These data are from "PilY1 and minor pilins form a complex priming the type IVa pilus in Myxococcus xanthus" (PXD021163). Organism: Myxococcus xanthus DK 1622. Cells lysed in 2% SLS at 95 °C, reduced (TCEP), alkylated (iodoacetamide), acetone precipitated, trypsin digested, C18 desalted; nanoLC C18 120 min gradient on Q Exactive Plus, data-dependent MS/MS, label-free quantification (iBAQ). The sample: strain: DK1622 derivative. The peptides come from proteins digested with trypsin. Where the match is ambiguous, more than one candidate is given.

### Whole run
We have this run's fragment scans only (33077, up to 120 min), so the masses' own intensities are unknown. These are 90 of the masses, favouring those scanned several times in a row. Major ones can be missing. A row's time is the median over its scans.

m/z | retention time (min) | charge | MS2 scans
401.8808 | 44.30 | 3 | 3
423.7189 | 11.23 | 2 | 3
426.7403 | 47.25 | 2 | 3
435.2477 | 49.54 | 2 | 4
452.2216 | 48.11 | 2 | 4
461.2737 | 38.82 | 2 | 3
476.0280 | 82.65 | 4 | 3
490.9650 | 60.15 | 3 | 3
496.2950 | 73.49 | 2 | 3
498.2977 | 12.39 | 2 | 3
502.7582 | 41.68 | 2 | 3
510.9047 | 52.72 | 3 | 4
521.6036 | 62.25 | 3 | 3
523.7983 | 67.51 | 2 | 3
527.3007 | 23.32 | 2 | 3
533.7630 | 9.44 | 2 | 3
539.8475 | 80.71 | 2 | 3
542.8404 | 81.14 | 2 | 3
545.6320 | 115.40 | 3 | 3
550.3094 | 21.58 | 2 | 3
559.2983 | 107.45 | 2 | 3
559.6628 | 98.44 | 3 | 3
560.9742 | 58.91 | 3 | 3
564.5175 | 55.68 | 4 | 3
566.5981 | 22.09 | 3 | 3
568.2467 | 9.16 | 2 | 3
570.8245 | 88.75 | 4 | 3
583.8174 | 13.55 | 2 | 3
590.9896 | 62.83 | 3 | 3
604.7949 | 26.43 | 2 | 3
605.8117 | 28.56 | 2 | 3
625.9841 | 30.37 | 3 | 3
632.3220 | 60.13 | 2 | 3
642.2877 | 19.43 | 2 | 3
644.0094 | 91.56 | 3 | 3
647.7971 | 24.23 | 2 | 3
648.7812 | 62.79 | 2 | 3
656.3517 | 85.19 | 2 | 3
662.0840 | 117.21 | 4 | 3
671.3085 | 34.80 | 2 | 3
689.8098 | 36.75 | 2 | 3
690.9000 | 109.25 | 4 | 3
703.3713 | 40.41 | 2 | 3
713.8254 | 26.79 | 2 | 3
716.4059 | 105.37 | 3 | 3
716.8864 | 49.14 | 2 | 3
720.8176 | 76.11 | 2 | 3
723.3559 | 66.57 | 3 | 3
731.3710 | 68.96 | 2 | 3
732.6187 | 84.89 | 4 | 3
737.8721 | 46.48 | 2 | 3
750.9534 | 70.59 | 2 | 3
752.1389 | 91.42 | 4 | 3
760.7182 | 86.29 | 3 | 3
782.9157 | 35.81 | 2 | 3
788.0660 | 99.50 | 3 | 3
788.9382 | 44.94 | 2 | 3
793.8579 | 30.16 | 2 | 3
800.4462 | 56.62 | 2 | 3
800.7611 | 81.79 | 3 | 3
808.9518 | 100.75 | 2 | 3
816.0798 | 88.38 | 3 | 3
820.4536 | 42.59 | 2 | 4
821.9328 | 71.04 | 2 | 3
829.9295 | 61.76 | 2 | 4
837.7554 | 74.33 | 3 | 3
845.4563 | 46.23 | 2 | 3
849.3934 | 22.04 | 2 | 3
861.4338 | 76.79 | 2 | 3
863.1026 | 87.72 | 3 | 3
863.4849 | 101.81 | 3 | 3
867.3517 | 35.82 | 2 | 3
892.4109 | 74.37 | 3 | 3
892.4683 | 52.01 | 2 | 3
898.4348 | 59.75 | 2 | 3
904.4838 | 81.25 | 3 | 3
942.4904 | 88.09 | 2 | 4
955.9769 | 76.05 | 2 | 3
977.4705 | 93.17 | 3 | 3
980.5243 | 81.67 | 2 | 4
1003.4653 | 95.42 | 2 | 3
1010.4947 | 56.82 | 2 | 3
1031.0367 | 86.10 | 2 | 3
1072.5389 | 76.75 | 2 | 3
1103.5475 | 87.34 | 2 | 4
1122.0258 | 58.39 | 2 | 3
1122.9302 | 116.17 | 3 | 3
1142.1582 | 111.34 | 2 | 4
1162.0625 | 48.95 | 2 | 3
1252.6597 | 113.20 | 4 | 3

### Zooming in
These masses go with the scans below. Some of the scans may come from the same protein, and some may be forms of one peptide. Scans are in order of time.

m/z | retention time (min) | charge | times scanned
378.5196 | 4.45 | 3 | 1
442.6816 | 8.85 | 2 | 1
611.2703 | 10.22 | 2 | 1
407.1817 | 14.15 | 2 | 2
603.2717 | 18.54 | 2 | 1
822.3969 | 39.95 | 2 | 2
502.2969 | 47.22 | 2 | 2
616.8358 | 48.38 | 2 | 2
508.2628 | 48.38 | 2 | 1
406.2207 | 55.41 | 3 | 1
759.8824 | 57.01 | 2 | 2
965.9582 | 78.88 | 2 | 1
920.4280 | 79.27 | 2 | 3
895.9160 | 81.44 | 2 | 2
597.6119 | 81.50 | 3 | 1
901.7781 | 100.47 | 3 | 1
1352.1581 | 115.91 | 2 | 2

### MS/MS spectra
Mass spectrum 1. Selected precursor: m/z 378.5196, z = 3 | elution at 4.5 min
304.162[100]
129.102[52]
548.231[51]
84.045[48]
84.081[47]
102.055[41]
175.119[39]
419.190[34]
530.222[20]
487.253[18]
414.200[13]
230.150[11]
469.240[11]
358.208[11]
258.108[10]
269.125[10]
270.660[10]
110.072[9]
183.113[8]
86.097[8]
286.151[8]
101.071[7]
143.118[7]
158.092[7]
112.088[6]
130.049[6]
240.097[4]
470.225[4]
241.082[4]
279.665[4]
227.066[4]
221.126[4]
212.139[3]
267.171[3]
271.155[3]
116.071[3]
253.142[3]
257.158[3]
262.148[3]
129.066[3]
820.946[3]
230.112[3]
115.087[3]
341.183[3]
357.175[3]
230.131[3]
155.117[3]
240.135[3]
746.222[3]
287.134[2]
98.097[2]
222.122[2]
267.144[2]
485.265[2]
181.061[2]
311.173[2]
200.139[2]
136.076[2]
What it could be:
1. TKQEVEDER - 98%
Protein: Pyruvate dehydrogenase E1 component subunit alpha (pdhA, Q1D8Y8)
Fragment ions:
304.162[100] = y2
129.102[52] = ?
548.231[51] = y4
84.045[48] = immonium E-H2O
84.081[47] = immonium K-NH3
102.055[41] = immonium E
175.119[39] = y1
419.190[34] = y3
530.222[20] = y4-H2O
487.253[18] = b4
414.200[13] = ?
230.150[11] = b2
469.240[11] = b4-H2O
358.208[11] = b3
258.108[10] = internal QE
269.125[10] = ?
270.660[10] = ?
110.072[9] = ?
183.113[8] = ?
86.097[8] = ?
286.151[8] = y2-H2O
101.071[7] = immonium Q
143.118[7] = ?
158.092[7] = y1-NH3
112.088[6] = immonium R-NH3
130.049[6] = ?
240.097[4] = internal QE-H2O
470.225[4] = b4-NH3
241.082[4] = ?
279.665[4] = ?
227.066[4] = ?
221.126[4] = ?
212.139[3] = b2-H2O
267.171[3] = ?
271.155[3] = ?
116.071[3] = ?
253.142[3] = ?
257.158[3] = ?
262.148[3] = ?
129.066[3] = ?
820.946[3] = ?
230.112[3] = internal QE-CO
115.087[3] = ?
341.183[3] = b3-NH3
357.175[3] = internal QEV
230.131[3] = ?
155.117[3] = ?
240.135[3] = ?
746.222[3] = ?
287.134[2] = y2-NH3
98.097[2] = ?
222.122[2] = ?
267.144[2] = ?
485.265[2] = ?
181.061[2] = ?
311.173[2] = ?
200.139[2] = ?
136.076[2] = ?

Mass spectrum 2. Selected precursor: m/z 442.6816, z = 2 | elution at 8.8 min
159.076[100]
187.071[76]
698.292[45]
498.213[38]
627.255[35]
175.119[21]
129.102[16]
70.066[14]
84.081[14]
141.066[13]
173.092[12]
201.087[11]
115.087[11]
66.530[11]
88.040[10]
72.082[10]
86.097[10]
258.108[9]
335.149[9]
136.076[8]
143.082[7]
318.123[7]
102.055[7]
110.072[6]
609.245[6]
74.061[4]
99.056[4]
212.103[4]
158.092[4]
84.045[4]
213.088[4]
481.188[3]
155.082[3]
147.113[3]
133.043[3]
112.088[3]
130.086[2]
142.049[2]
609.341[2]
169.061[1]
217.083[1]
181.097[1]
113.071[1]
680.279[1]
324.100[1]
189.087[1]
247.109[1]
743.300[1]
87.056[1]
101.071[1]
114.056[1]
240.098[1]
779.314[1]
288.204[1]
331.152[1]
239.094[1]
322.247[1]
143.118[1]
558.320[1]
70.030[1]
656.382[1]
What it could be:
1. DAAEYC(+57.02)R - 99%
Protein: Pyruvate dehydrogenase E1 component subunit alpha (pdhA, Q1D8Y8)
Fragment ions:
159.076[100] = a2
187.071[76] = b2
698.292[45] = y5
498.213[38] = y3
627.255[35] = y4
175.119[21] = y1
129.102[16] = ?
70.066[14] = ?
84.081[14] = ?
141.066[13] = ?
173.092[12] = internal AE-CO
201.087[11] = internal AE
115.087[11] = internal AA-CO
66.530[11] = ?
88.040[10] = a1
72.082[10] = ?
86.097[10] = ?
258.108[9] = b3
335.149[9] = y2
136.076[8] = immonium Y
143.082[7] = internal AA
318.123[7] = y2-NH3
102.055[7] = immonium E
110.072[6] = ?
609.245[6] = y4-H2O
74.061[4] = ?
99.056[4] = ?
212.103[4] = ?
158.092[4] = y1-NH3
84.045[4] = immonium E-H2O
213.088[4] = ?
481.188[3] = y3-NH3
155.082[3] = ?
147.113[3] = ?
133.043[3] = immonium C(cam)
112.088[3] = immonium R-NH3
130.086[2] = ?
142.049[2] = ?
609.341[2] = ?
169.061[1] = b2-H2O
217.083[1] = ?
181.097[1] = ?
113.071[1] = ?
680.279[1] = y5-H2O
324.100[1] = internal YC(+57.02)
189.087[1] = ?
247.109[1] = ?
743.300[1] = ?
87.056[1] = ?
101.071[1] = ?
114.056[1] = ?
240.098[1] = b3-H2O
779.314[1] = ?
288.204[1] = ?
331.152[1] = ?
239.094[1] = ?
322.247[1] = ?
143.118[1] = ?
558.320[1] = ?
70.030[1] = ?
656.382[1] = ?

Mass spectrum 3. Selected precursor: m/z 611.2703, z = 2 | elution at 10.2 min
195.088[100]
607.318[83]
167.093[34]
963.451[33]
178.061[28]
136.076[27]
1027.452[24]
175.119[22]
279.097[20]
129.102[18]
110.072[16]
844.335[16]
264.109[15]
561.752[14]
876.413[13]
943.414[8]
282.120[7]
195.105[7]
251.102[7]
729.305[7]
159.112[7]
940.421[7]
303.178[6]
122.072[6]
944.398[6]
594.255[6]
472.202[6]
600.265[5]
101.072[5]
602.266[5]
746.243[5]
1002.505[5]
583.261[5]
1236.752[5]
What it could be:
1. GHSM(+15.99)ADPATYR - 90%
Protein: Pyruvate dehydrogenase E1 component subunit alpha (pdhA, Q1D8Y8)
Fragment ions:
195.088[100] = b2
607.318[83] = y5
167.093[34] = a2
963.451[33] = y9-CH4SO
178.061[28] = ?
136.076[27] = immonium Y
1027.452[24] = y9
175.119[22] = y1
279.097[20] = ?
129.102[18] = ?
110.072[16] = immonium H
844.335[16] = ?
264.109[15] = b3-H2O
561.752[14] = ?
876.413[13] = ?
943.414[8] = ?
282.120[7] = b3
195.105[7] = ?
251.102[7] = ?
729.305[7] = ?
159.112[7] = ?
940.421[7] = y8
303.178[6] = ?
122.072[6] = ?
944.398[6] = ?
594.255[6] = ?
472.202[6] = ?
600.265[5] = ?
101.072[5] = ?
602.266[5] = parent-H2O(2+)
746.243[5] = ?
1002.505[5] = ?
583.261[5] = ?
1236.752[5] = ?

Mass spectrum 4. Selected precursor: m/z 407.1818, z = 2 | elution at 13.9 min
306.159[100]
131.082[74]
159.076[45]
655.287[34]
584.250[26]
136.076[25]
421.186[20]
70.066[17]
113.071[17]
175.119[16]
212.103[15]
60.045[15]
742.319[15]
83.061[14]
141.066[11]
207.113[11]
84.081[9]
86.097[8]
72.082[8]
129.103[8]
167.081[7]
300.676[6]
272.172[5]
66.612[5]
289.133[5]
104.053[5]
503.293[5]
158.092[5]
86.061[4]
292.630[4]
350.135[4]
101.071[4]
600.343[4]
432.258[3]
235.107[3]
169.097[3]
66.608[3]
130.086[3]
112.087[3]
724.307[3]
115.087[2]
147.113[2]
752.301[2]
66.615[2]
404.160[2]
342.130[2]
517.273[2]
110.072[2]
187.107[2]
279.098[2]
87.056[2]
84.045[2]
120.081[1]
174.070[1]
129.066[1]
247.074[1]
What it could be:
1. ASAYDMR - 99%
Protein: Pyruvate dehydrogenase E1 component subunit alpha (pdhA, Q1D8Y8)
Fragment ions:
306.159[100] = y2
131.082[74] = a2
159.076[45] = b2
655.287[34] = y5
584.250[26] = y4
136.076[25] = immonium Y
421.186[20] = y3
70.066[17] = ?
113.071[17] = ?
175.119[16] = y1
212.103[15] = b3-H2O
60.045[15] = immonium S
742.319[15] = y6
83.061[14] = ?
141.066[11] = b2-H2O
207.113[11] = internal AY-CO
84.081[9] = ?
86.097[8] = ?
72.082[8] = ?
129.103[8] = ?
167.081[7] = ?
300.676[6] = ?
272.172[5] = ?
66.612[5] = ?
289.133[5] = y2-NH3
104.053[5] = immonium M
503.293[5] = ?
158.092[5] = y1-NH3
86.061[4] = ?
292.630[4] = y4(2+)
350.135[4] = internal AYD
101.071[4] = ?
600.343[4] = ?
432.258[3] = ?
235.107[3] = internal AY
169.097[3] = ?
66.608[3] = ?
130.086[3] = ?
112.087[3] = immonium R-NH3
724.307[3] = y6-H2O
115.087[2] = ?
147.113[2] = ?
752.301[2] = ?
66.615[2] = ?
404.160[2] = y3-NH3
342.130[2] = ?
517.273[2] = ?
110.072[2] = ?
187.107[2] = ?
279.098[2] = internal YD
87.056[2] = ?
84.045[2] = ?
120.081[1] = ?
174.070[1] = ?
129.066[1] = ?
247.074[1] = internal DM

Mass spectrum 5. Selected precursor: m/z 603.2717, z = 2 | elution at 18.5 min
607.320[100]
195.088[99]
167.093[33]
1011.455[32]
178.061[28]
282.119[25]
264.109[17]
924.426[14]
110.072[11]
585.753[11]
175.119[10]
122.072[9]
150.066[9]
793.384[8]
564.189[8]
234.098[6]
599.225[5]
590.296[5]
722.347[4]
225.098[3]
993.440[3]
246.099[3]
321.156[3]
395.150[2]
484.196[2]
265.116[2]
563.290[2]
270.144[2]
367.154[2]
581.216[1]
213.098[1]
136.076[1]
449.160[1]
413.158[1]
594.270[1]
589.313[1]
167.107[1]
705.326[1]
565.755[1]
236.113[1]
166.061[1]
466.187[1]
Compared with scan 3, the neutral mass is about 16.00 Da lighter. The peaks in common include scan 3's b2, b3, y1 and y5. Moved by the same mass: that scan's y8 to 924.43, y9 to 1011.46.
What it could be:
1. GHSMADPATYR - 99%
Protein: Pyruvate dehydrogenase E1 component subunit alpha (pdhA, Q1D8Y8)
Fragment ions:
607.320[100] = y5
195.088[99] = b2
167.093[33] = a2
1011.455[32] = y9
178.061[28] = ?
282.119[25] = b3
264.109[17] = b3-H2O
924.426[14] = y8
110.072[11] = immonium H
585.753[11] = ?
175.119[10] = y1
122.072[9] = ?
150.066[9] = ?
793.384[8] = y7
564.189[8] = ?
234.098[6] = ?
599.225[5] = b6
590.296[5] = y5-NH3
722.347[4] = y6
225.098[3] = internal HS
993.440[3] = y9-H2O
246.099[3] = ?
321.156[3] = y2-NH3
395.150[2] = b4-H2O
484.196[2] = b5
265.116[2] = internal TY
563.290[2] = ?
270.144[2] = internal PAT
367.154[2] = ?
581.216[1] = b6-H2O
213.098[1] = ?
136.076[1] = immonium Y
449.160[1] = ?
413.158[1] = b4
594.270[1] = parent-H2O(2+)
589.313[1] = y5-H2O
167.107[1] = ?
705.326[1] = y6-NH3
565.755[1] = y10-H2O(2+)
236.113[1] = ?
166.061[1] = ?
466.187[1] = b5-H2O

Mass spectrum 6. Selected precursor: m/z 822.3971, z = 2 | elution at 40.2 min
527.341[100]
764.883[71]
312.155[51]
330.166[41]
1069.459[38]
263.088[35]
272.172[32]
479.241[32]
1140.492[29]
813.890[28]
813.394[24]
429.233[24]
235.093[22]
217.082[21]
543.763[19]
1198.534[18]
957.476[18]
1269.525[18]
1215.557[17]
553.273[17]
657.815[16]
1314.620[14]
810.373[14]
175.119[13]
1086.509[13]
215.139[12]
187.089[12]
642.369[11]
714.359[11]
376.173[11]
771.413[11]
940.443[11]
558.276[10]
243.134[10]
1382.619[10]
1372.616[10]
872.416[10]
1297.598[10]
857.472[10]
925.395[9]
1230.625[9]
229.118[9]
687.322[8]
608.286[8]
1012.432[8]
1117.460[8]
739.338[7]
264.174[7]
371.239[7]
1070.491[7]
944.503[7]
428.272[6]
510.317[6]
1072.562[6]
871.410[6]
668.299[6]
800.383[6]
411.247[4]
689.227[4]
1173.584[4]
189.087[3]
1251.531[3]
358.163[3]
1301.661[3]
What it could be:
1. DTIVEEGEEDVRPR - 99%
Protein: Pyruvate dehydrogenase E1 component subunit alpha (pdhA, Q1D8Y8)
Fragment ions:
527.341[100] = y4
764.883[71] = y13(2+)
312.155[51] = b3-H2O
330.166[41] = b3
1069.459[38] = ?
263.088[35] = ?
272.172[32] = y2
479.241[32] = y8(2+)
1140.492[29] = ?
813.890[28] = parent-NH3(2+)
813.394[24] = parent-H2O(2+)
429.233[24] = b4
235.093[22] = ?
217.082[21] = b2
543.763[19] = y9(2+)
1198.534[18] = ?
957.476[18] = y8
1269.525[18] = ?
1215.557[17] = y10
553.273[17] = ?
657.815[16] = y11(2+)
1314.620[14] = y11
810.373[14] = ?
175.119[13] = y1
1086.509[13] = y9
215.139[12] = internal TI
187.089[12] = ?
642.369[11] = y5
714.359[11] = y12(2+)
376.173[11] = ?
771.413[11] = y6
940.443[11] = y8-NH3
558.276[10] = b5
243.134[10] = ?
1382.619[10] = ?
1372.616[10] = b12
872.416[10] = ?
1297.598[10] = y11-NH3
857.472[10] = ?
925.395[9] = ?
1230.625[9] = ?
229.118[9] = internal VE
687.322[8] = b6
608.286[8] = y10(2+)
1012.432[8] = ?
1117.460[8] = b10
739.338[7] = ?
264.174[7] = ?
371.239[7] = ?
1070.491[7] = ?
944.503[7] = ?
428.272[6] = y3
510.317[6] = y4-NH3
1072.562[6] = ?
871.410[6] = ?
668.299[6] = ?
800.383[6] = ?
411.247[4] = y3-NH3
689.227[4] = ?
1173.584[4] = ?
189.087[3] = a2
1251.531[3] = ?
358.163[3] = internal VEE
1301.661[3] = ?
Apparently also in the isolation window: ELTAGTGASPQASDIVK [z=2] - b2 243.13, y8 857.47, y9 944.50, y11 1072.56, y13 1230.63, y14 1301.66

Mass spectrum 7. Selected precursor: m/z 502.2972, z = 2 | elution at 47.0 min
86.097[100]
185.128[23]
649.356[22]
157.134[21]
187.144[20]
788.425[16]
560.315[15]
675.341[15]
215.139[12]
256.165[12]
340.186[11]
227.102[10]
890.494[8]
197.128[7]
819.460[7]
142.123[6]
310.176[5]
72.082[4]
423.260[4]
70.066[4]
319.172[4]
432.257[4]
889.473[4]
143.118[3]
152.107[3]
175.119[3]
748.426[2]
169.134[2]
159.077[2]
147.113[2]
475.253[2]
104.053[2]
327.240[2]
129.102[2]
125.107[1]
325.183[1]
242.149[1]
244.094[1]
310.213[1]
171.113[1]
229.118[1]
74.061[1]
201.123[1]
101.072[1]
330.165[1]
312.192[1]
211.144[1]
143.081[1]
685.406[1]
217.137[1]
What it could be:
1. IAAVPEIYK - 99%
Protein: Pyruvate dehydrogenase E1 component subunit alpha (pdhA, Q1D8Y8)
Fragment ions:
86.097[100] = immonium L/I
185.128[23] = b2
649.356[22] = y5
157.134[21] = a2
187.144[20] = ?
788.425[16] = ?
560.315[15] = ?
675.341[15] = ?
215.139[12] = ?
256.165[12] = b3
340.186[11] = internal PEI
227.102[10] = internal PE
890.494[8] = y8
197.128[7] = internal VP
819.460[7] = y7
142.123[6] = ?
310.176[5] = y2
72.082[4] = immonium V
423.260[4] = y3
70.066[4] = immonium P
319.172[4] = ?
432.257[4] = ?
889.473[4] = ?
143.118[3] = internal AV-CO
152.107[3] = ?
175.119[3] = ?
748.426[2] = y6
169.134[2] = internal VP-CO
159.077[2] = ?
147.113[2] = y1
475.253[2] = ?
104.053[2] = ?
327.240[2] = ?
129.102[2] = y1-H2O
125.107[1] = ?
325.183[1] = y5(2+)
242.149[1] = internal AAV
244.094[1] = ?
310.213[1] = ?
171.113[1] = internal AV
229.118[1] = ?
74.061[1] = ?
201.123[1] = ?
101.072[1] = ?
330.165[1] = ?
312.192[1] = ?
211.144[1] = ?
143.081[1] = internal AA
685.406[1] = ?
217.137[1] = ?
Apparently also in the isolation window: LTLDGALGSR [z=2] - y1 175.12, b2 215.14, y3 319.17, y4 432.26, y6 560.32, y7 675.34, y8 788.43, y9 889.47

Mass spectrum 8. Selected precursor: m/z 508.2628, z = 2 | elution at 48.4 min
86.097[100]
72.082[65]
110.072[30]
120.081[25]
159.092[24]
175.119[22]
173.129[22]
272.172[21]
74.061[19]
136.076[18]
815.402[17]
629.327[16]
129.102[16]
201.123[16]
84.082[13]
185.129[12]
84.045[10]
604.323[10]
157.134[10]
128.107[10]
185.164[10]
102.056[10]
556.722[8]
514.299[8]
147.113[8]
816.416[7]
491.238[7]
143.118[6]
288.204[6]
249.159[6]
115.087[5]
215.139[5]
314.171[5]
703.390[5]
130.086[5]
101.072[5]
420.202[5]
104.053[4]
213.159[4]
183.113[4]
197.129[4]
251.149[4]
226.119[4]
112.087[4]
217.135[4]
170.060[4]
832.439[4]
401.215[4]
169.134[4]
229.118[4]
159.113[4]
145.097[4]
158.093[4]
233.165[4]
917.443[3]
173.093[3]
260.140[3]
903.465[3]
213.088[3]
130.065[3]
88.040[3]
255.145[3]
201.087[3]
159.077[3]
What it could be:
1. VTWDLEPR - 99%
Protein: Pyruvate dehydrogenase E1 component subunit alpha (pdhA, Q1D8Y8)
Fragment ions:
86.097[100] = immonium L/I
72.082[65] = immonium V
110.072[30] = ?
120.081[25] = ?
159.092[24] = immonium W
175.119[22] = y1
173.129[22] = a2
272.172[21] = y2
74.061[19] = immonium T
136.076[18] = ?
815.402[17] = y6
629.327[16] = y5
129.102[16] = ?
201.123[16] = b2
84.082[13] = ?
185.129[12] = ?
84.045[10] = immonium E-H2O
604.323[10] = ?
157.134[10] = ?
128.107[10] = ?
185.164[10] = ?
102.056[10] = immonium E
556.722[8] = ?
514.299[8] = y4
147.113[8] = ?
816.416[7] = ?
491.238[7] = ?
143.118[6] = ?
288.204[6] = ?
249.159[6] = ?
115.087[5] = ?
215.139[5] = ?
314.171[5] = ?
703.390[5] = ?
130.086[5] = ?
101.072[5] = ?
420.202[5] = ?
104.053[4] = ?
213.159[4] = ?
183.113[4] = b2-H2O
197.129[4] = ?
251.149[4] = ?
226.119[4] = ?
112.087[4] = immonium R-NH3
217.135[4] = ?
170.060[4] = ?
832.439[4] = ?
401.215[4] = y3
169.134[4] = ?
229.118[4] = internal DL
159.113[4] = ?
145.097[4] = ?
158.093[4] = y1-NH3
233.165[4] = ?
917.443[3] = ?
173.093[3] = ?
260.140[3] = ?
903.465[3] = ?
213.088[3] = ?
130.065[3] = ?
88.040[3] = immonium D
255.145[3] = y2-NH3
201.087[3] = ?
159.077[3] = ?

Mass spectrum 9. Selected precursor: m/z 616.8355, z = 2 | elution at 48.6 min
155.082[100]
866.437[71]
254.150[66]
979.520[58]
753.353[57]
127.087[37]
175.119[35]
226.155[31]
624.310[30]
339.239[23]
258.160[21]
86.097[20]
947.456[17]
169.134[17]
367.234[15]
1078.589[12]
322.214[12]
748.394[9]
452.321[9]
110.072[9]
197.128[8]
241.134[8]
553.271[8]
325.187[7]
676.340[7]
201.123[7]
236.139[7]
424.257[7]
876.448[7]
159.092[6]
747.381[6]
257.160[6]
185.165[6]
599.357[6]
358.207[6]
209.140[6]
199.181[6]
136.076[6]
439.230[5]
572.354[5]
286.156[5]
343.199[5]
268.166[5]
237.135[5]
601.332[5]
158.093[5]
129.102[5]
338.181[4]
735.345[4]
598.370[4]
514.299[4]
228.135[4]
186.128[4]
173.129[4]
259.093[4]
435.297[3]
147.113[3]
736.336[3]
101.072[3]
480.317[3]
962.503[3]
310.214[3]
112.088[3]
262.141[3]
What it could be:
1. GPVLLEANTYR - 99%
Protein: Pyruvate dehydrogenase E1 component subunit alpha (pdhA, Q1D8Y8)
Fragment ions:
155.082[100] = b2
866.437[71] = y7
254.150[66] = b3
979.520[58] = y8
753.353[57] = y6
127.087[37] = a2
175.119[35] = y1
226.155[31] = a3
624.310[30] = y5
339.239[23] = a4
258.160[21] = ?
86.097[20] = immonium L/I
947.456[17] = ?
169.134[17] = internal PV-CO
367.234[15] = b4
1078.589[12] = y9
322.214[12] = ?
748.394[9] = ?
452.321[9] = a5
110.072[9] = ?
197.128[8] = internal PV
241.134[8] = ?
553.271[8] = y4
325.187[7] = ?
676.340[7] = ?
201.123[7] = ?
236.139[7] = b3-H2O
424.257[7] = ?
876.448[7] = ?
159.092[6] = ?
747.381[6] = ?
257.160[6] = ?
185.165[6] = ?
599.357[6] = ?
358.207[6] = ?
209.140[6] = ?
199.181[6] = ?
136.076[6] = immonium Y
439.230[5] = y3
572.354[5] = ?
286.156[5] = ?
343.199[5] = ?
268.166[5] = ?
237.135[5] = ?
601.332[5] = ?
158.093[5] = y1-NH3
129.102[5] = ?
338.181[4] = y2
735.345[4] = y6-H2O
598.370[4] = ?
514.299[4] = ?
228.135[4] = ?
186.128[4] = ?
173.129[4] = ?
259.093[4] = ?
435.297[3] = ?
147.113[3] = ?
736.336[3] = ?
101.072[3] = ?
480.317[3] = b5
962.503[3] = y8-NH3
310.214[3] = internal PVL
112.088[3] = immonium R-NH3
262.141[3] = ?

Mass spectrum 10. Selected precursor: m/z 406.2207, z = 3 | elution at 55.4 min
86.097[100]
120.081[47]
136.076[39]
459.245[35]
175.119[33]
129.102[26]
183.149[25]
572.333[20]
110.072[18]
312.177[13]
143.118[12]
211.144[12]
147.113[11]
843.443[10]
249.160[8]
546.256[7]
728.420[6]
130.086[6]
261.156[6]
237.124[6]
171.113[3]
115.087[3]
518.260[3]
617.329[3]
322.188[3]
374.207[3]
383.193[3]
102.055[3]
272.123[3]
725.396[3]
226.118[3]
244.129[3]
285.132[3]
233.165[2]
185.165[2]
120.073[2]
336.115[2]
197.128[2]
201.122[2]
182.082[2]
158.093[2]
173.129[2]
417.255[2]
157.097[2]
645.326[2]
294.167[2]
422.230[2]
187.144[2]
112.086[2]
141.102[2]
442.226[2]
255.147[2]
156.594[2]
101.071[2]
What it could be:
1. PLYDGVIFHR - 90%
Protein: Peptidyl-prolyl cis-trans isomerase (MXAN_1176, Q1DD37)
Fragment ions:
86.097[100] = immonium L/I
120.081[47] = immonium F
136.076[39] = immonium Y
459.245[35] = y3
175.119[33] = y1
129.102[26] = internal GV-CO
183.149[25] = a2
572.333[20] = y4
110.072[18] = immonium H
312.177[13] = y2
143.118[12] = ?
211.144[12] = b2
147.113[11] = ?
843.443[10] = y7
249.160[8] = ?
546.256[7] = b5
728.420[6] = y6
130.086[6] = ?
261.156[6] = ?
237.124[6] = ?
171.113[3] = ?
115.087[3] = ?
518.260[3] = a5
617.329[3] = a6
322.188[3] = ?
374.207[3] = b3
383.193[3] = ?
102.055[3] = ?
272.123[3] = internal DGV
725.396[3] = ?
226.118[3] = ?
244.129[3] = ?
285.132[3] = ?
233.165[2] = ?
185.165[2] = ?
120.073[2] = ?
336.115[2] = ?
197.128[2] = ?
201.122[2] = ?
182.082[2] = ?
158.093[2] = y1-NH3
173.129[2] = ?
417.255[2] = ?
157.097[2] = internal GV
645.326[2] = b6
294.167[2] = y2-H2O
422.230[2] = y7(2+)
187.144[2] = ?
112.086[2] = immonium R-NH3
141.102[2] = ?
442.226[2] = ?
255.147[2] = ?
156.594[2] = y2(2+)
101.071[2] = ?

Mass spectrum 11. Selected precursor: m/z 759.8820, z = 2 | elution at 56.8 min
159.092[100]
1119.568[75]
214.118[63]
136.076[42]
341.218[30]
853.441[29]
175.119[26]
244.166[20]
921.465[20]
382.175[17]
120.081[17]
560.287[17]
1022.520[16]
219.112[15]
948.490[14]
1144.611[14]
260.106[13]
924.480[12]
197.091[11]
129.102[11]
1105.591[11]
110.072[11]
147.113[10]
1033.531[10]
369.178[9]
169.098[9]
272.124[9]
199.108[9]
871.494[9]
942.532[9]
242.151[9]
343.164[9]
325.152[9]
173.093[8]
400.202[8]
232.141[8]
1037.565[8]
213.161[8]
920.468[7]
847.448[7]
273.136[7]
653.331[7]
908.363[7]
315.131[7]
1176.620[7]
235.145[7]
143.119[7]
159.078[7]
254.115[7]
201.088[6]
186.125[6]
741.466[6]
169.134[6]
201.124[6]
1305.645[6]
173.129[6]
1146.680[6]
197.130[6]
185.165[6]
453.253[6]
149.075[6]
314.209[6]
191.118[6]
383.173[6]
What it could be:
1. VNWPTYPSGQELK - 90%
Protein: Pyruvate dehydrogenase E1 component subunit alpha (pdhA, Q1D8Y8)
Fragment ions:
159.092[100] = immonium W
1119.568[75] = y10
214.118[63] = b2
136.076[42] = immonium Y
341.218[30] = ?
853.441[29] = ?
175.119[26] = ?
244.166[20] = ?
921.465[20] = y8
382.175[17] = ?
120.081[17] = ?
560.287[17] = y10(2+)
1022.520[16] = y9
219.112[15] = ?
948.490[14] = ?
1144.611[14] = ?
260.106[13] = ?
924.480[12] = ?
197.091[11] = b2-NH3
129.102[11] = y1-H2O
1105.591[11] = ?
110.072[11] = ?
147.113[10] = y1
1033.531[10] = ?
369.178[9] = ?
169.098[9] = ?
272.124[9] = ?
199.108[9] = internal PT
871.494[9] = ?
942.532[9] = ?
242.151[9] = ?
343.164[9] = ?
325.152[9] = ?
173.093[8] = ?
400.202[8] = b3
232.141[8] = ?
1037.565[8] = ?
213.161[8] = ?
920.468[7] = ?
847.448[7] = ?
273.136[7] = ?
653.331[7] = y11(2+)
908.363[7] = ?
315.131[7] = internal GQE
1176.620[7] = ?
235.145[7] = ?
143.119[7] = ?
159.078[7] = ?
254.115[7] = ?
201.088[6] = ?
186.125[6] = a2
741.466[6] = ?
169.134[6] = ?
201.124[6] = ?
1305.645[6] = y11
173.129[6] = ?
1146.680[6] = ?
197.130[6] = ?
185.165[6] = ?
453.253[6] = ?
149.075[6] = ?
314.209[6] = ?
191.118[6] = ?
383.173[6] = b3-NH3
Apparently also in the isolation window: FAYVLAPGETQPPK [z=2] - b2 219.11, y2 244.17, y3 341.22, b3 382.18, y8 853.44, y9 924.48, y10 1037.57

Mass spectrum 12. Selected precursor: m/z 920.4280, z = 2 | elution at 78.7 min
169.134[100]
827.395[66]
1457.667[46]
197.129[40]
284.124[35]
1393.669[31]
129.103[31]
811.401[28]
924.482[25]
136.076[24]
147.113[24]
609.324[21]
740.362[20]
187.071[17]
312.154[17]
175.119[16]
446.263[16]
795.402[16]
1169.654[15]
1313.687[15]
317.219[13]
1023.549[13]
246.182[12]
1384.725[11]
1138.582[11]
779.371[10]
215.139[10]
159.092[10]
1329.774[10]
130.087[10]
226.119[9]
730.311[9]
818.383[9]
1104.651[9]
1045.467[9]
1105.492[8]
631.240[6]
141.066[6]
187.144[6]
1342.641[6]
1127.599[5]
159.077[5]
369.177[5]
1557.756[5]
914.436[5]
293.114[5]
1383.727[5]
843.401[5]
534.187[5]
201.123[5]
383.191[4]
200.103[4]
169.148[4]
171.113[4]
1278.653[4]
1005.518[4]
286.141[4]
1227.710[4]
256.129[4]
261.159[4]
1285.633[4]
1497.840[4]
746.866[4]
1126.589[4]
What it could be:
1. GEPVDGM(+15.99)DVLAMYEAVK - 99%
Protein: Pyruvate dehydrogenase E1 component subunit alpha (pdhA, Q1D8Y8)
Fragment ions:
169.134[100] = internal PV-CO
827.395[66] = y15(2+)
1457.667[46] = y13
197.129[40] = internal PV
284.124[35] = b3
1393.669[31] = y13-CH4SO
129.103[31] = y1-H2O
811.401[28] = y7
924.482[25] = y8
136.076[24] = immonium Y
147.113[24] = y1
609.324[21] = y5
740.362[20] = y6
187.071[17] = b2
312.154[17] = internal PVD
175.119[16] = ?
446.263[16] = y4
795.402[16] = y15-CH4SO(2+)
1169.654[15] = ?
1313.687[15] = ?
317.219[13] = y3
1023.549[13] = y9
246.182[12] = y2
1384.725[11] = ?
1138.582[11] = y10
779.371[10] = ?
215.139[10] = ?
159.092[10] = ?
1329.774[10] = ?
130.087[10] = y1-NH3
226.119[9] = ?
730.311[9] = ?
818.383[9] = y15-H2O(2+)
1104.651[9] = ?
1045.467[9] = ?
1105.492[8] = ?
631.240[6] = internal PVDGM(+15.99)D
141.066[6] = ?
187.144[6] = ?
1342.641[6] = y12
1127.599[5] = ?
159.077[5] = a2
369.177[5] = internal PVDG
1557.756[5] = ?
914.436[5] = ?
293.114[5] = internal YE
1383.727[5] = ?
843.401[5] = ?
534.187[5] = ?
201.123[5] = ?
383.191[4] = b4
200.103[4] = ?
169.148[4] = ?
171.113[4] = internal AV
1278.653[4] = ?
1005.518[4] = ?
286.141[4] = ?
1227.710[4] = ?
256.129[4] = a3
261.159[4] = ?
1285.633[4] = ?
1497.840[4] = ?
746.866[4] = ?
1126.589[4] = ?

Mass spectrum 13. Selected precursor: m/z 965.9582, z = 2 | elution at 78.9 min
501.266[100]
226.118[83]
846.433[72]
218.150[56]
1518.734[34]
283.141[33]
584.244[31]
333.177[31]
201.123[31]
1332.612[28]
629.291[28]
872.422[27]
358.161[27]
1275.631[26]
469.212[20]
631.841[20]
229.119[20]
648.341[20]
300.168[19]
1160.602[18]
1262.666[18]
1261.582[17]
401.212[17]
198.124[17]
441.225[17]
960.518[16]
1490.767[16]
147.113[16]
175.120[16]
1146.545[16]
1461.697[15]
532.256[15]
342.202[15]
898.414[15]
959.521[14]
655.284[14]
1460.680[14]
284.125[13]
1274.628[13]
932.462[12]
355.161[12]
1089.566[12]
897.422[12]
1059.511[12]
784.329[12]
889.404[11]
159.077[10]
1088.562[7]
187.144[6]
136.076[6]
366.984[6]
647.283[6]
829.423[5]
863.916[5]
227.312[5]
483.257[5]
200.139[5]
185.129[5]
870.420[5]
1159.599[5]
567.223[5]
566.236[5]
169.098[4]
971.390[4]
What it could be:
1. DIELQADSGLLEDMPER - 99%
Protein: Sensory/regulatory protein RpfC (MXAN_2317, Q1D9Y6)
Fragment ions:
501.266[100] = ?
226.118[83] = ?
846.433[72] = ?
218.150[56] = ?
1518.734[34] = ?
283.141[33] = ?
584.244[31] = ?
333.177[31] = ?
201.123[31] = a2
1332.612[28] = y12
629.291[28] = ?
872.422[27] = ?
358.161[27] = b3
1275.631[26] = ?
469.212[20] = ?
631.841[20] = ?
229.119[20] = b2
648.341[20] = ?
300.168[19] = ?
1160.602[18] = ?
1262.666[18] = ?
1261.582[17] = y11
401.212[17] = y3
198.124[17] = ?
441.225[17] = ?
960.518[16] = ?
1490.767[16] = ?
147.113[16] = ?
175.120[16] = y1
1146.545[16] = y10
1461.697[15] = ?
532.256[15] = y4
342.202[15] = ?
898.414[15] = ?
959.521[14] = ?
655.284[14] = ?
1460.680[14] = y13
284.125[13] = ?
1274.628[13] = ?
932.462[12] = ?
355.161[12] = ?
1089.566[12] = ?
897.422[12] = ?
1059.511[12] = y9
784.329[12] = ?
889.404[11] = y7
159.077[10] = ?
1088.562[7] = ?
187.144[6] = ?
136.076[6] = ?
366.984[6] = ?
647.283[6] = y5
829.423[5] = ?
863.916[5] = ?
227.312[5] = ?
483.257[5] = ?
200.139[5] = ?
185.129[5] = ?
870.420[5] = ?
1159.599[5] = ?
567.223[5] = ?
566.236[5] = ?
169.098[4] = ?
971.390[4] = ?
Apparently also in the isolation window: DAPQGWDAELPTFPADAK [z=2] - y1 147.11, y2 218.15, b3 284.13, y3 333.18, y5 501.27, y6 648.34, b6 655.28, y8 846.43, y9 959.52, y10 1088.56, y11 1159.60, y12 1274.63

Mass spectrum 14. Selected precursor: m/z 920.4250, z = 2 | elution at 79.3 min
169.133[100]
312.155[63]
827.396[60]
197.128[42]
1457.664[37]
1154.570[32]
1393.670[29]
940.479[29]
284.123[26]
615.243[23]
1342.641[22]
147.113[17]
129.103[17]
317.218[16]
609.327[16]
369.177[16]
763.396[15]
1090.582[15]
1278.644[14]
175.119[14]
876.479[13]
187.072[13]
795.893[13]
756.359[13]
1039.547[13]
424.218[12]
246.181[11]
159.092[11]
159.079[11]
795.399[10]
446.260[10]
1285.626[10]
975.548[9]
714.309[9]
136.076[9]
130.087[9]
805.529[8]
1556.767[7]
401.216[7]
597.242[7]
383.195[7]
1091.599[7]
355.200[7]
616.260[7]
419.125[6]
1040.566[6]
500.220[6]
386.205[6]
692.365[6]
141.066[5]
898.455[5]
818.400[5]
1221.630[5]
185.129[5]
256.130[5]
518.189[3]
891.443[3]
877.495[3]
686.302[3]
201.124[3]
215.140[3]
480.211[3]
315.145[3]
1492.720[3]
The same precursor as scan 12. A modification may sit on another residue here, which would move the fragments between the two sites. Shared peaks include that scan's b4, y1, y2, y3, y4, y5, y12 and y13.
What it could be:
1. GEPVDGMDVLAM(+15.99)YEAVK - 99%
Protein: Pyruvate dehydrogenase E1 component subunit alpha (pdhA, Q1D8Y8)
Fragment ions:
169.133[100] = internal PV-CO
312.155[63] = internal PVD
827.396[60] = y7
197.128[42] = internal PV
1457.664[37] = y13
1154.570[32] = y10
1393.670[29] = y13-CH4SO
940.479[29] = y8
284.123[26] = b3
615.243[23] = internal PVDGMD
1342.641[22] = y12
147.113[17] = y1
129.103[17] = y1-H2O
317.218[16] = y3
609.327[16] = y5
369.177[16] = internal PVDG
763.396[15] = y7-CH4SO
1090.582[15] = y10-CH4SO
1278.644[14] = y12-CH4SO
175.119[14] = ?
876.479[13] = y8-CH4SO
187.072[13] = b2
795.893[13] = ?
756.359[13] = y6
1039.547[13] = y9
424.218[12] = ?
246.181[11] = y2
159.092[11] = ?
159.079[11] = a2
795.399[10] = ?
446.260[10] = y4
1285.626[10] = y11
975.548[9] = y9-CH4SO
714.309[9] = ?
136.076[9] = immonium Y
130.087[9] = y1-NH3
805.529[8] = ?
1556.767[7] = ?
401.216[7] = ?
597.242[7] = ?
383.195[7] = b4
1091.599[7] = ?
355.200[7] = a4
616.260[7] = ?
419.125[6] = internal DGMD
1040.566[6] = ?
500.220[6] = internal PVDGM
386.205[6] = ?
692.365[6] = y6-CH4SO
141.066[5] = ?
898.455[5] = ?
818.400[5] = y15-H2O(2+)
1221.630[5] = ?
185.129[5] = internal LA
256.130[5] = a3
518.189[3] = ?
891.443[3] = ?
877.495[3] = ?
686.302[3] = ?
201.124[3] = ?
215.140[3] = ?
480.211[3] = b5-H2O
315.145[3] = ?
1492.720[3] = ?

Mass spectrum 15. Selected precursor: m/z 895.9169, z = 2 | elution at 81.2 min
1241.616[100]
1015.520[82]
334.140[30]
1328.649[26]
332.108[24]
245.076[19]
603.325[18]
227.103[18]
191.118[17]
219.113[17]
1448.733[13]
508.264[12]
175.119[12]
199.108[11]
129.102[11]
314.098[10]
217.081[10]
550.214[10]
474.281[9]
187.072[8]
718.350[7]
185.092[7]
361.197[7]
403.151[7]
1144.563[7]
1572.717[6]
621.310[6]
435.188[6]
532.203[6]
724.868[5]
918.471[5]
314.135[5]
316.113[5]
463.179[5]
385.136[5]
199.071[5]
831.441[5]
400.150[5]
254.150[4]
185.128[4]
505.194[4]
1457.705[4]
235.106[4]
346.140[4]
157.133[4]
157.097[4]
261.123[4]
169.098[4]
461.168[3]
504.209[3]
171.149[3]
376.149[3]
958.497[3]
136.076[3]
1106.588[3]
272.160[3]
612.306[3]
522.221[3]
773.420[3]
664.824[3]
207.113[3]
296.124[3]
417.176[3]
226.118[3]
What it could be:
1. FADESPEPSLDELWR - 99%
Protein: Pyruvate dehydrogenase E1 component subunit alpha (pdhA, Q1D8Y8)
Fragment ions:
1241.616[100] = y10
1015.520[82] = y8
334.140[30] = b3
1328.649[26] = y11
332.108[24] = internal DES
245.076[19] = internal DE
603.325[18] = y4
227.103[18] = internal PE
191.118[17] = a2
219.113[17] = b2
1448.733[13] = ?
508.264[12] = y8(2+)
175.119[12] = y1
199.108[11] = internal PE-CO
129.102[11] = ?
314.098[10] = internal DES-H2O
217.081[10] = internal ES
550.214[10] = b5
474.281[9] = y3
187.072[8] = internal AD
718.350[7] = y5
185.092[7] = internal SP
361.197[7] = y2
403.151[7] = ?
1144.563[7] = y9
1572.717[6] = y13
621.310[6] = y10(2+)
435.188[6] = a4
532.203[6] = b5-H2O
724.868[5] = ?
918.471[5] = y7
314.135[5] = internal ESP
316.113[5] = internal ADE
463.179[5] = b4
385.136[5] = ?
199.071[5] = internal ES-H2O
831.441[5] = y6
400.150[5] = ?
254.150[4] = ?
185.128[4] = ?
505.194[4] = ?
1457.705[4] = ?
235.106[4] = ?
346.140[4] = ?
157.133[4] = ?
157.097[4] = internal SP-CO
261.123[4] = ?
169.098[4] = ?
461.168[3] = ?
504.209[3] = ?
171.149[3] = ?
376.149[3] = ?
958.497[3] = ?
136.076[3] = ?
1106.588[3] = ?
272.160[3] = ?
612.306[3] = y10-H2O(2+)
522.221[3] = a5
773.420[3] = ?
664.824[3] = y11(2+)
207.113[3] = ?
296.124[3] = internal ESP-H2O
417.176[3] = ?
226.118[3] = ?

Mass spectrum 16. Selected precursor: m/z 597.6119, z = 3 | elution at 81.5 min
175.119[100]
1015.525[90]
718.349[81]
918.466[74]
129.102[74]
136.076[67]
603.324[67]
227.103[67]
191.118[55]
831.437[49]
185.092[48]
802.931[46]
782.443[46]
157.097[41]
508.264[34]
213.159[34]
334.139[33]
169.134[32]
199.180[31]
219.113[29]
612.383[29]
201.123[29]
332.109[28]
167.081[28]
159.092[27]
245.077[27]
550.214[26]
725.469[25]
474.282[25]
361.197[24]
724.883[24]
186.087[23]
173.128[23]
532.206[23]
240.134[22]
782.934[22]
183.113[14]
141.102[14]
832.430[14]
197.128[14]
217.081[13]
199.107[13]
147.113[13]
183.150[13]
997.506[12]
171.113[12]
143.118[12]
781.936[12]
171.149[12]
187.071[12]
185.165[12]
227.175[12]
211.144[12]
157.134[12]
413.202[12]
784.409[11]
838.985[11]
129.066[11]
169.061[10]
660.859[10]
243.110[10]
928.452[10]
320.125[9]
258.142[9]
The same neutral mass as scan 15, in a different charge state and at about the same time. Recurring here: scan 15's y2, y3, y4, y5, y6, y7, y8 and y8(2+).
What it could be:
1. FADESPEPSLDELWR - 99%
Protein: Pyruvate dehydrogenase E1 component subunit alpha (pdhA, Q1D8Y8)
Fragment ions:
175.119[100] = y1
1015.525[90] = y8
718.349[81] = y5
918.466[74] = y7
129.102[74] = ?
136.076[67] = ?
603.324[67] = y4
227.103[67] = internal PE
191.118[55] = a2
831.437[49] = y6
185.092[48] = internal SP
802.931[46] = ?
782.443[46] = ?
157.097[41] = internal SP-CO
508.264[34] = y8(2+)
213.159[34] = ?
334.139[33] = b3
169.134[32] = ?
199.180[31] = ?
219.113[29] = b2
612.383[29] = ?
201.123[29] = internal SL
332.109[28] = internal DES
167.081[28] = internal SP-H2O
159.092[27] = immonium W
245.077[27] = internal DE
550.214[26] = b5
725.469[25] = ?
474.282[25] = y3
361.197[24] = y2
724.883[24] = ?
186.087[23] = ?
173.128[23] = internal SL-CO
532.206[23] = b5-H2O
240.134[22] = ?
782.934[22] = ?
183.113[14] = internal SL-H2O
141.102[14] = ?
832.430[14] = ?
197.128[14] = ?
217.081[13] = internal ES
199.107[13] = internal PE-CO
147.113[13] = ?
183.150[13] = ?
997.506[12] = y8-H2O
171.113[12] = ?
143.118[12] = ?
781.936[12] = ?
171.149[12] = ?
187.071[12] = internal AD
185.165[12] = ?
227.175[12] = ?
211.144[12] = ?
157.134[12] = ?
413.202[12] = internal PSLD
784.409[11] = ?
838.985[11] = ?
129.066[11] = ?
169.061[10] = ?
660.859[10] = ?
243.110[10] = ?
928.452[10] = ?
320.125[9] = ?
258.142[9] = ?

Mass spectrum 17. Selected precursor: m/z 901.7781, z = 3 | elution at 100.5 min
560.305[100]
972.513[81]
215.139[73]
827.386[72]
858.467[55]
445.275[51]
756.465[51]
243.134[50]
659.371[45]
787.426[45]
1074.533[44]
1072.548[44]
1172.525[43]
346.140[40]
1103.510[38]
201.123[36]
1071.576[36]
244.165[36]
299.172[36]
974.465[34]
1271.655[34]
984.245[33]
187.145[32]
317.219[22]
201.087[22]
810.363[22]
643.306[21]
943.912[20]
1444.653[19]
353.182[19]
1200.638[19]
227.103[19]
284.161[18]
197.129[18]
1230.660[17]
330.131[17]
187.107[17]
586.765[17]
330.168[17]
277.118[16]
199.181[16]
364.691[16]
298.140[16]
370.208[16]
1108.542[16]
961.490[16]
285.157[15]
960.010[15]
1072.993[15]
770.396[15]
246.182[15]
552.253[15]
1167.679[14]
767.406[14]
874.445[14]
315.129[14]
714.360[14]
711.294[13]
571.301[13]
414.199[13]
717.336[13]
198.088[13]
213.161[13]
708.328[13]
What it could be:
1. QGLAQDDVFESIEAEVNAQVDQAVK - 99%
Protein: Pyruvate dehydrogenase E1 component subunit alpha (pdhA, Q1D8Y8)
Fragment ions:
560.305[100] = y5
972.513[81] = y9
215.139[73] = internal IE-CO
827.386[72] = b8
858.467[55] = y8
445.275[51] = y4
756.465[51] = ?
243.134[50] = internal IE
659.371[45] = y6
787.426[45] = y7
1074.533[44] = ?
1072.548[44] = ?
1172.525[43] = b11-H2O
346.140[40] = ?
1103.510[38] = b10
201.123[36] = internal SI
1071.576[36] = y10
244.165[36] = ?
299.172[36] = b3
974.465[34] = b9
1271.655[34] = y12
984.245[33] = ?
187.145[32] = ?
317.219[22] = y3
201.087[22] = internal EA
810.363[22] = b8-NH3
643.306[21] = ?
943.912[20] = ?
1444.653[19] = ?
353.182[19] = b4-NH3
1200.638[19] = y11
227.103[19] = ?
284.161[18] = ?
197.129[18] = ?
1230.660[17] = ?
330.131[17] = internal DDV
187.107[17] = ?
586.765[17] = ?
330.168[17] = internal ESI
277.118[16] = internal FE
199.181[16] = ?
364.691[16] = ?
298.140[16] = ?
370.208[16] = b4
1108.542[16] = ?
961.490[16] = ?
285.157[15] = internal VNA
960.010[15] = ?
1072.993[15] = ?
770.396[15] = y7-NH3
246.182[15] = y2
552.253[15] = ?
1167.679[14] = ?
767.406[14] = ?
874.445[14] = ?
315.129[14] = internal AQD
714.360[14] = ?
711.294[13] = b7-NH3
571.301[13] = ?
414.199[13] = internal AEVN
717.336[13] = ?
198.088[13] = ?
213.161[13] = ?
708.328[13] = ?

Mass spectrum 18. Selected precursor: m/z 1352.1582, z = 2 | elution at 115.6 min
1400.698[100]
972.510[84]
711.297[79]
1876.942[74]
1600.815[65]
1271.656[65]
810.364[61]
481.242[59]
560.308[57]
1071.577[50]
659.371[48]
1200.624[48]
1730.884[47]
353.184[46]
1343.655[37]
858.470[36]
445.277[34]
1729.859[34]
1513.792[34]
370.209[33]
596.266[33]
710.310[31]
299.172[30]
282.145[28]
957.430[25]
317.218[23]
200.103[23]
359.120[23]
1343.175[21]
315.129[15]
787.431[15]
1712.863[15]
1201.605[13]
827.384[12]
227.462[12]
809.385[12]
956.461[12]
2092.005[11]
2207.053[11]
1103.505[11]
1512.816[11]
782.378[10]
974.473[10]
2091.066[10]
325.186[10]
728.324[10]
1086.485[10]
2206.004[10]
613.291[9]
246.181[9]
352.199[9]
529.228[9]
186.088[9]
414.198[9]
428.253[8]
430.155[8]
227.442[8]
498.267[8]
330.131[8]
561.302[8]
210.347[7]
The same neutral mass as scan 17, at another charge, but 15 min later. The peaks in common include that scan's y5, y6, y7, y8, y9, y10, y11 and y12.
What it could be:
1. QGLAQDDVFESIEAEVNAQVDQAVK - 99%
Protein: Pyruvate dehydrogenase E1 component subunit alpha (pdhA, Q1D8Y8)
Fragment ions:
1400.698[100] = y13
972.510[84] = y9
711.297[79] = b7-NH3
1876.942[74] = y17
1600.815[65] = y15
1271.656[65] = y12
810.364[61] = b8-NH3
481.242[59] = b5-NH3
560.308[57] = y5
1071.577[50] = y10
659.371[48] = y6
1200.624[48] = y11
1730.884[47] = ?
353.184[46] = b4-NH3
1343.655[37] = parent-NH3(2+)
858.470[36] = y8
445.277[34] = y4
1729.859[34] = y16
1513.792[34] = y14
370.209[33] = b4
596.266[33] = b6-NH3
710.310[31] = b7-H2O
299.172[30] = b3
282.145[28] = b3-NH3
957.430[25] = b9-NH3
317.218[23] = y3
200.103[23] = internal AQ
359.120[23] = internal QDD
1343.175[21] = ?
315.129[15] = internal AQD
787.431[15] = y7
1712.863[15] = ?
1201.605[13] = ?
827.384[12] = b8
227.462[12] = ?
809.385[12] = b8-H2O
956.461[12] = b9-H2O
2092.005[11] = ?
2207.053[11] = ?
1103.505[11] = b10
1512.816[11] = ?
782.378[10] = ?
974.473[10] = ?
2091.066[10] = ?
325.186[10] = ?
728.324[10] = b7
1086.485[10] = b10-NH3
2206.004[10] = ?
613.291[9] = b6
246.181[9] = y2
352.199[9] = b4-H2O
529.228[9] = ?
186.088[9] = b2
414.198[9] = internal AEVN
428.253[8] = y4-NH3
430.155[8] = internal AQDD
227.442[8] = ?
498.267[8] = b5
330.131[8] = internal DDV
561.302[8] = ?
210.347[7] = ?

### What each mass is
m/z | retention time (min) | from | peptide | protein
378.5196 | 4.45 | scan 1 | TKQEVEDER | pdhA
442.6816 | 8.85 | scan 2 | DAAEYC(+57.02)R | pdhA
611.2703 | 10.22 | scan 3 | GHSM(+15.99)ADPATYR | pdhA
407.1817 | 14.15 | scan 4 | ASAYDMR | pdhA
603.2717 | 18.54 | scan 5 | GHSMADPATYR | pdhA
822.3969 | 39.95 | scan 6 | DTIVEEGEEDVRPR | pdhA
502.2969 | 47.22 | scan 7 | IAAVPEIYK | pdhA
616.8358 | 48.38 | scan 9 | GPVLLEANTYR | pdhA
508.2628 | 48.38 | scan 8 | VTWDLEPR | pdhA
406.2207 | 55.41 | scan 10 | PLYDGVIFHR | Peptidyl-prolyl cis-trans isomerase (Q1DD37)
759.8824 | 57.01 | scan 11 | VNWPTYPSGQELK | pdhA
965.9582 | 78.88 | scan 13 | DIELQADSGLLEDMPER | Sensory/regulatory protein RpfC (Q1D9Y6)
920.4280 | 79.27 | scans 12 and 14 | GEPVDGM(+15.99)DVLAMYEAVK | pdhA
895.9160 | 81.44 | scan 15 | FADESPEPSLDELWR | pdhA
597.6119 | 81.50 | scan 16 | FADESPEPSLDELWR | pdhA
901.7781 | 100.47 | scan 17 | QGLAQDDVFESIEAEVNAQVDQAVK | pdhA
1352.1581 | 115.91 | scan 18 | QGLAQDDVFESIEAEVNAQVDQAVK | pdhA

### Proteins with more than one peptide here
- Scans 1, 2, 3, 4, 5, 6, 7, 8, 9, 11, 12, 14, 15, 16, 17 and 18: 12 peptides of Pyruvate dehydrogenase E1 component subunit alpha (pdhA, Q1D8Y8). These scans cover residues 203-211, 213-243, 247-257, 260-279, 294-347 and 355-375 of its 389 residues.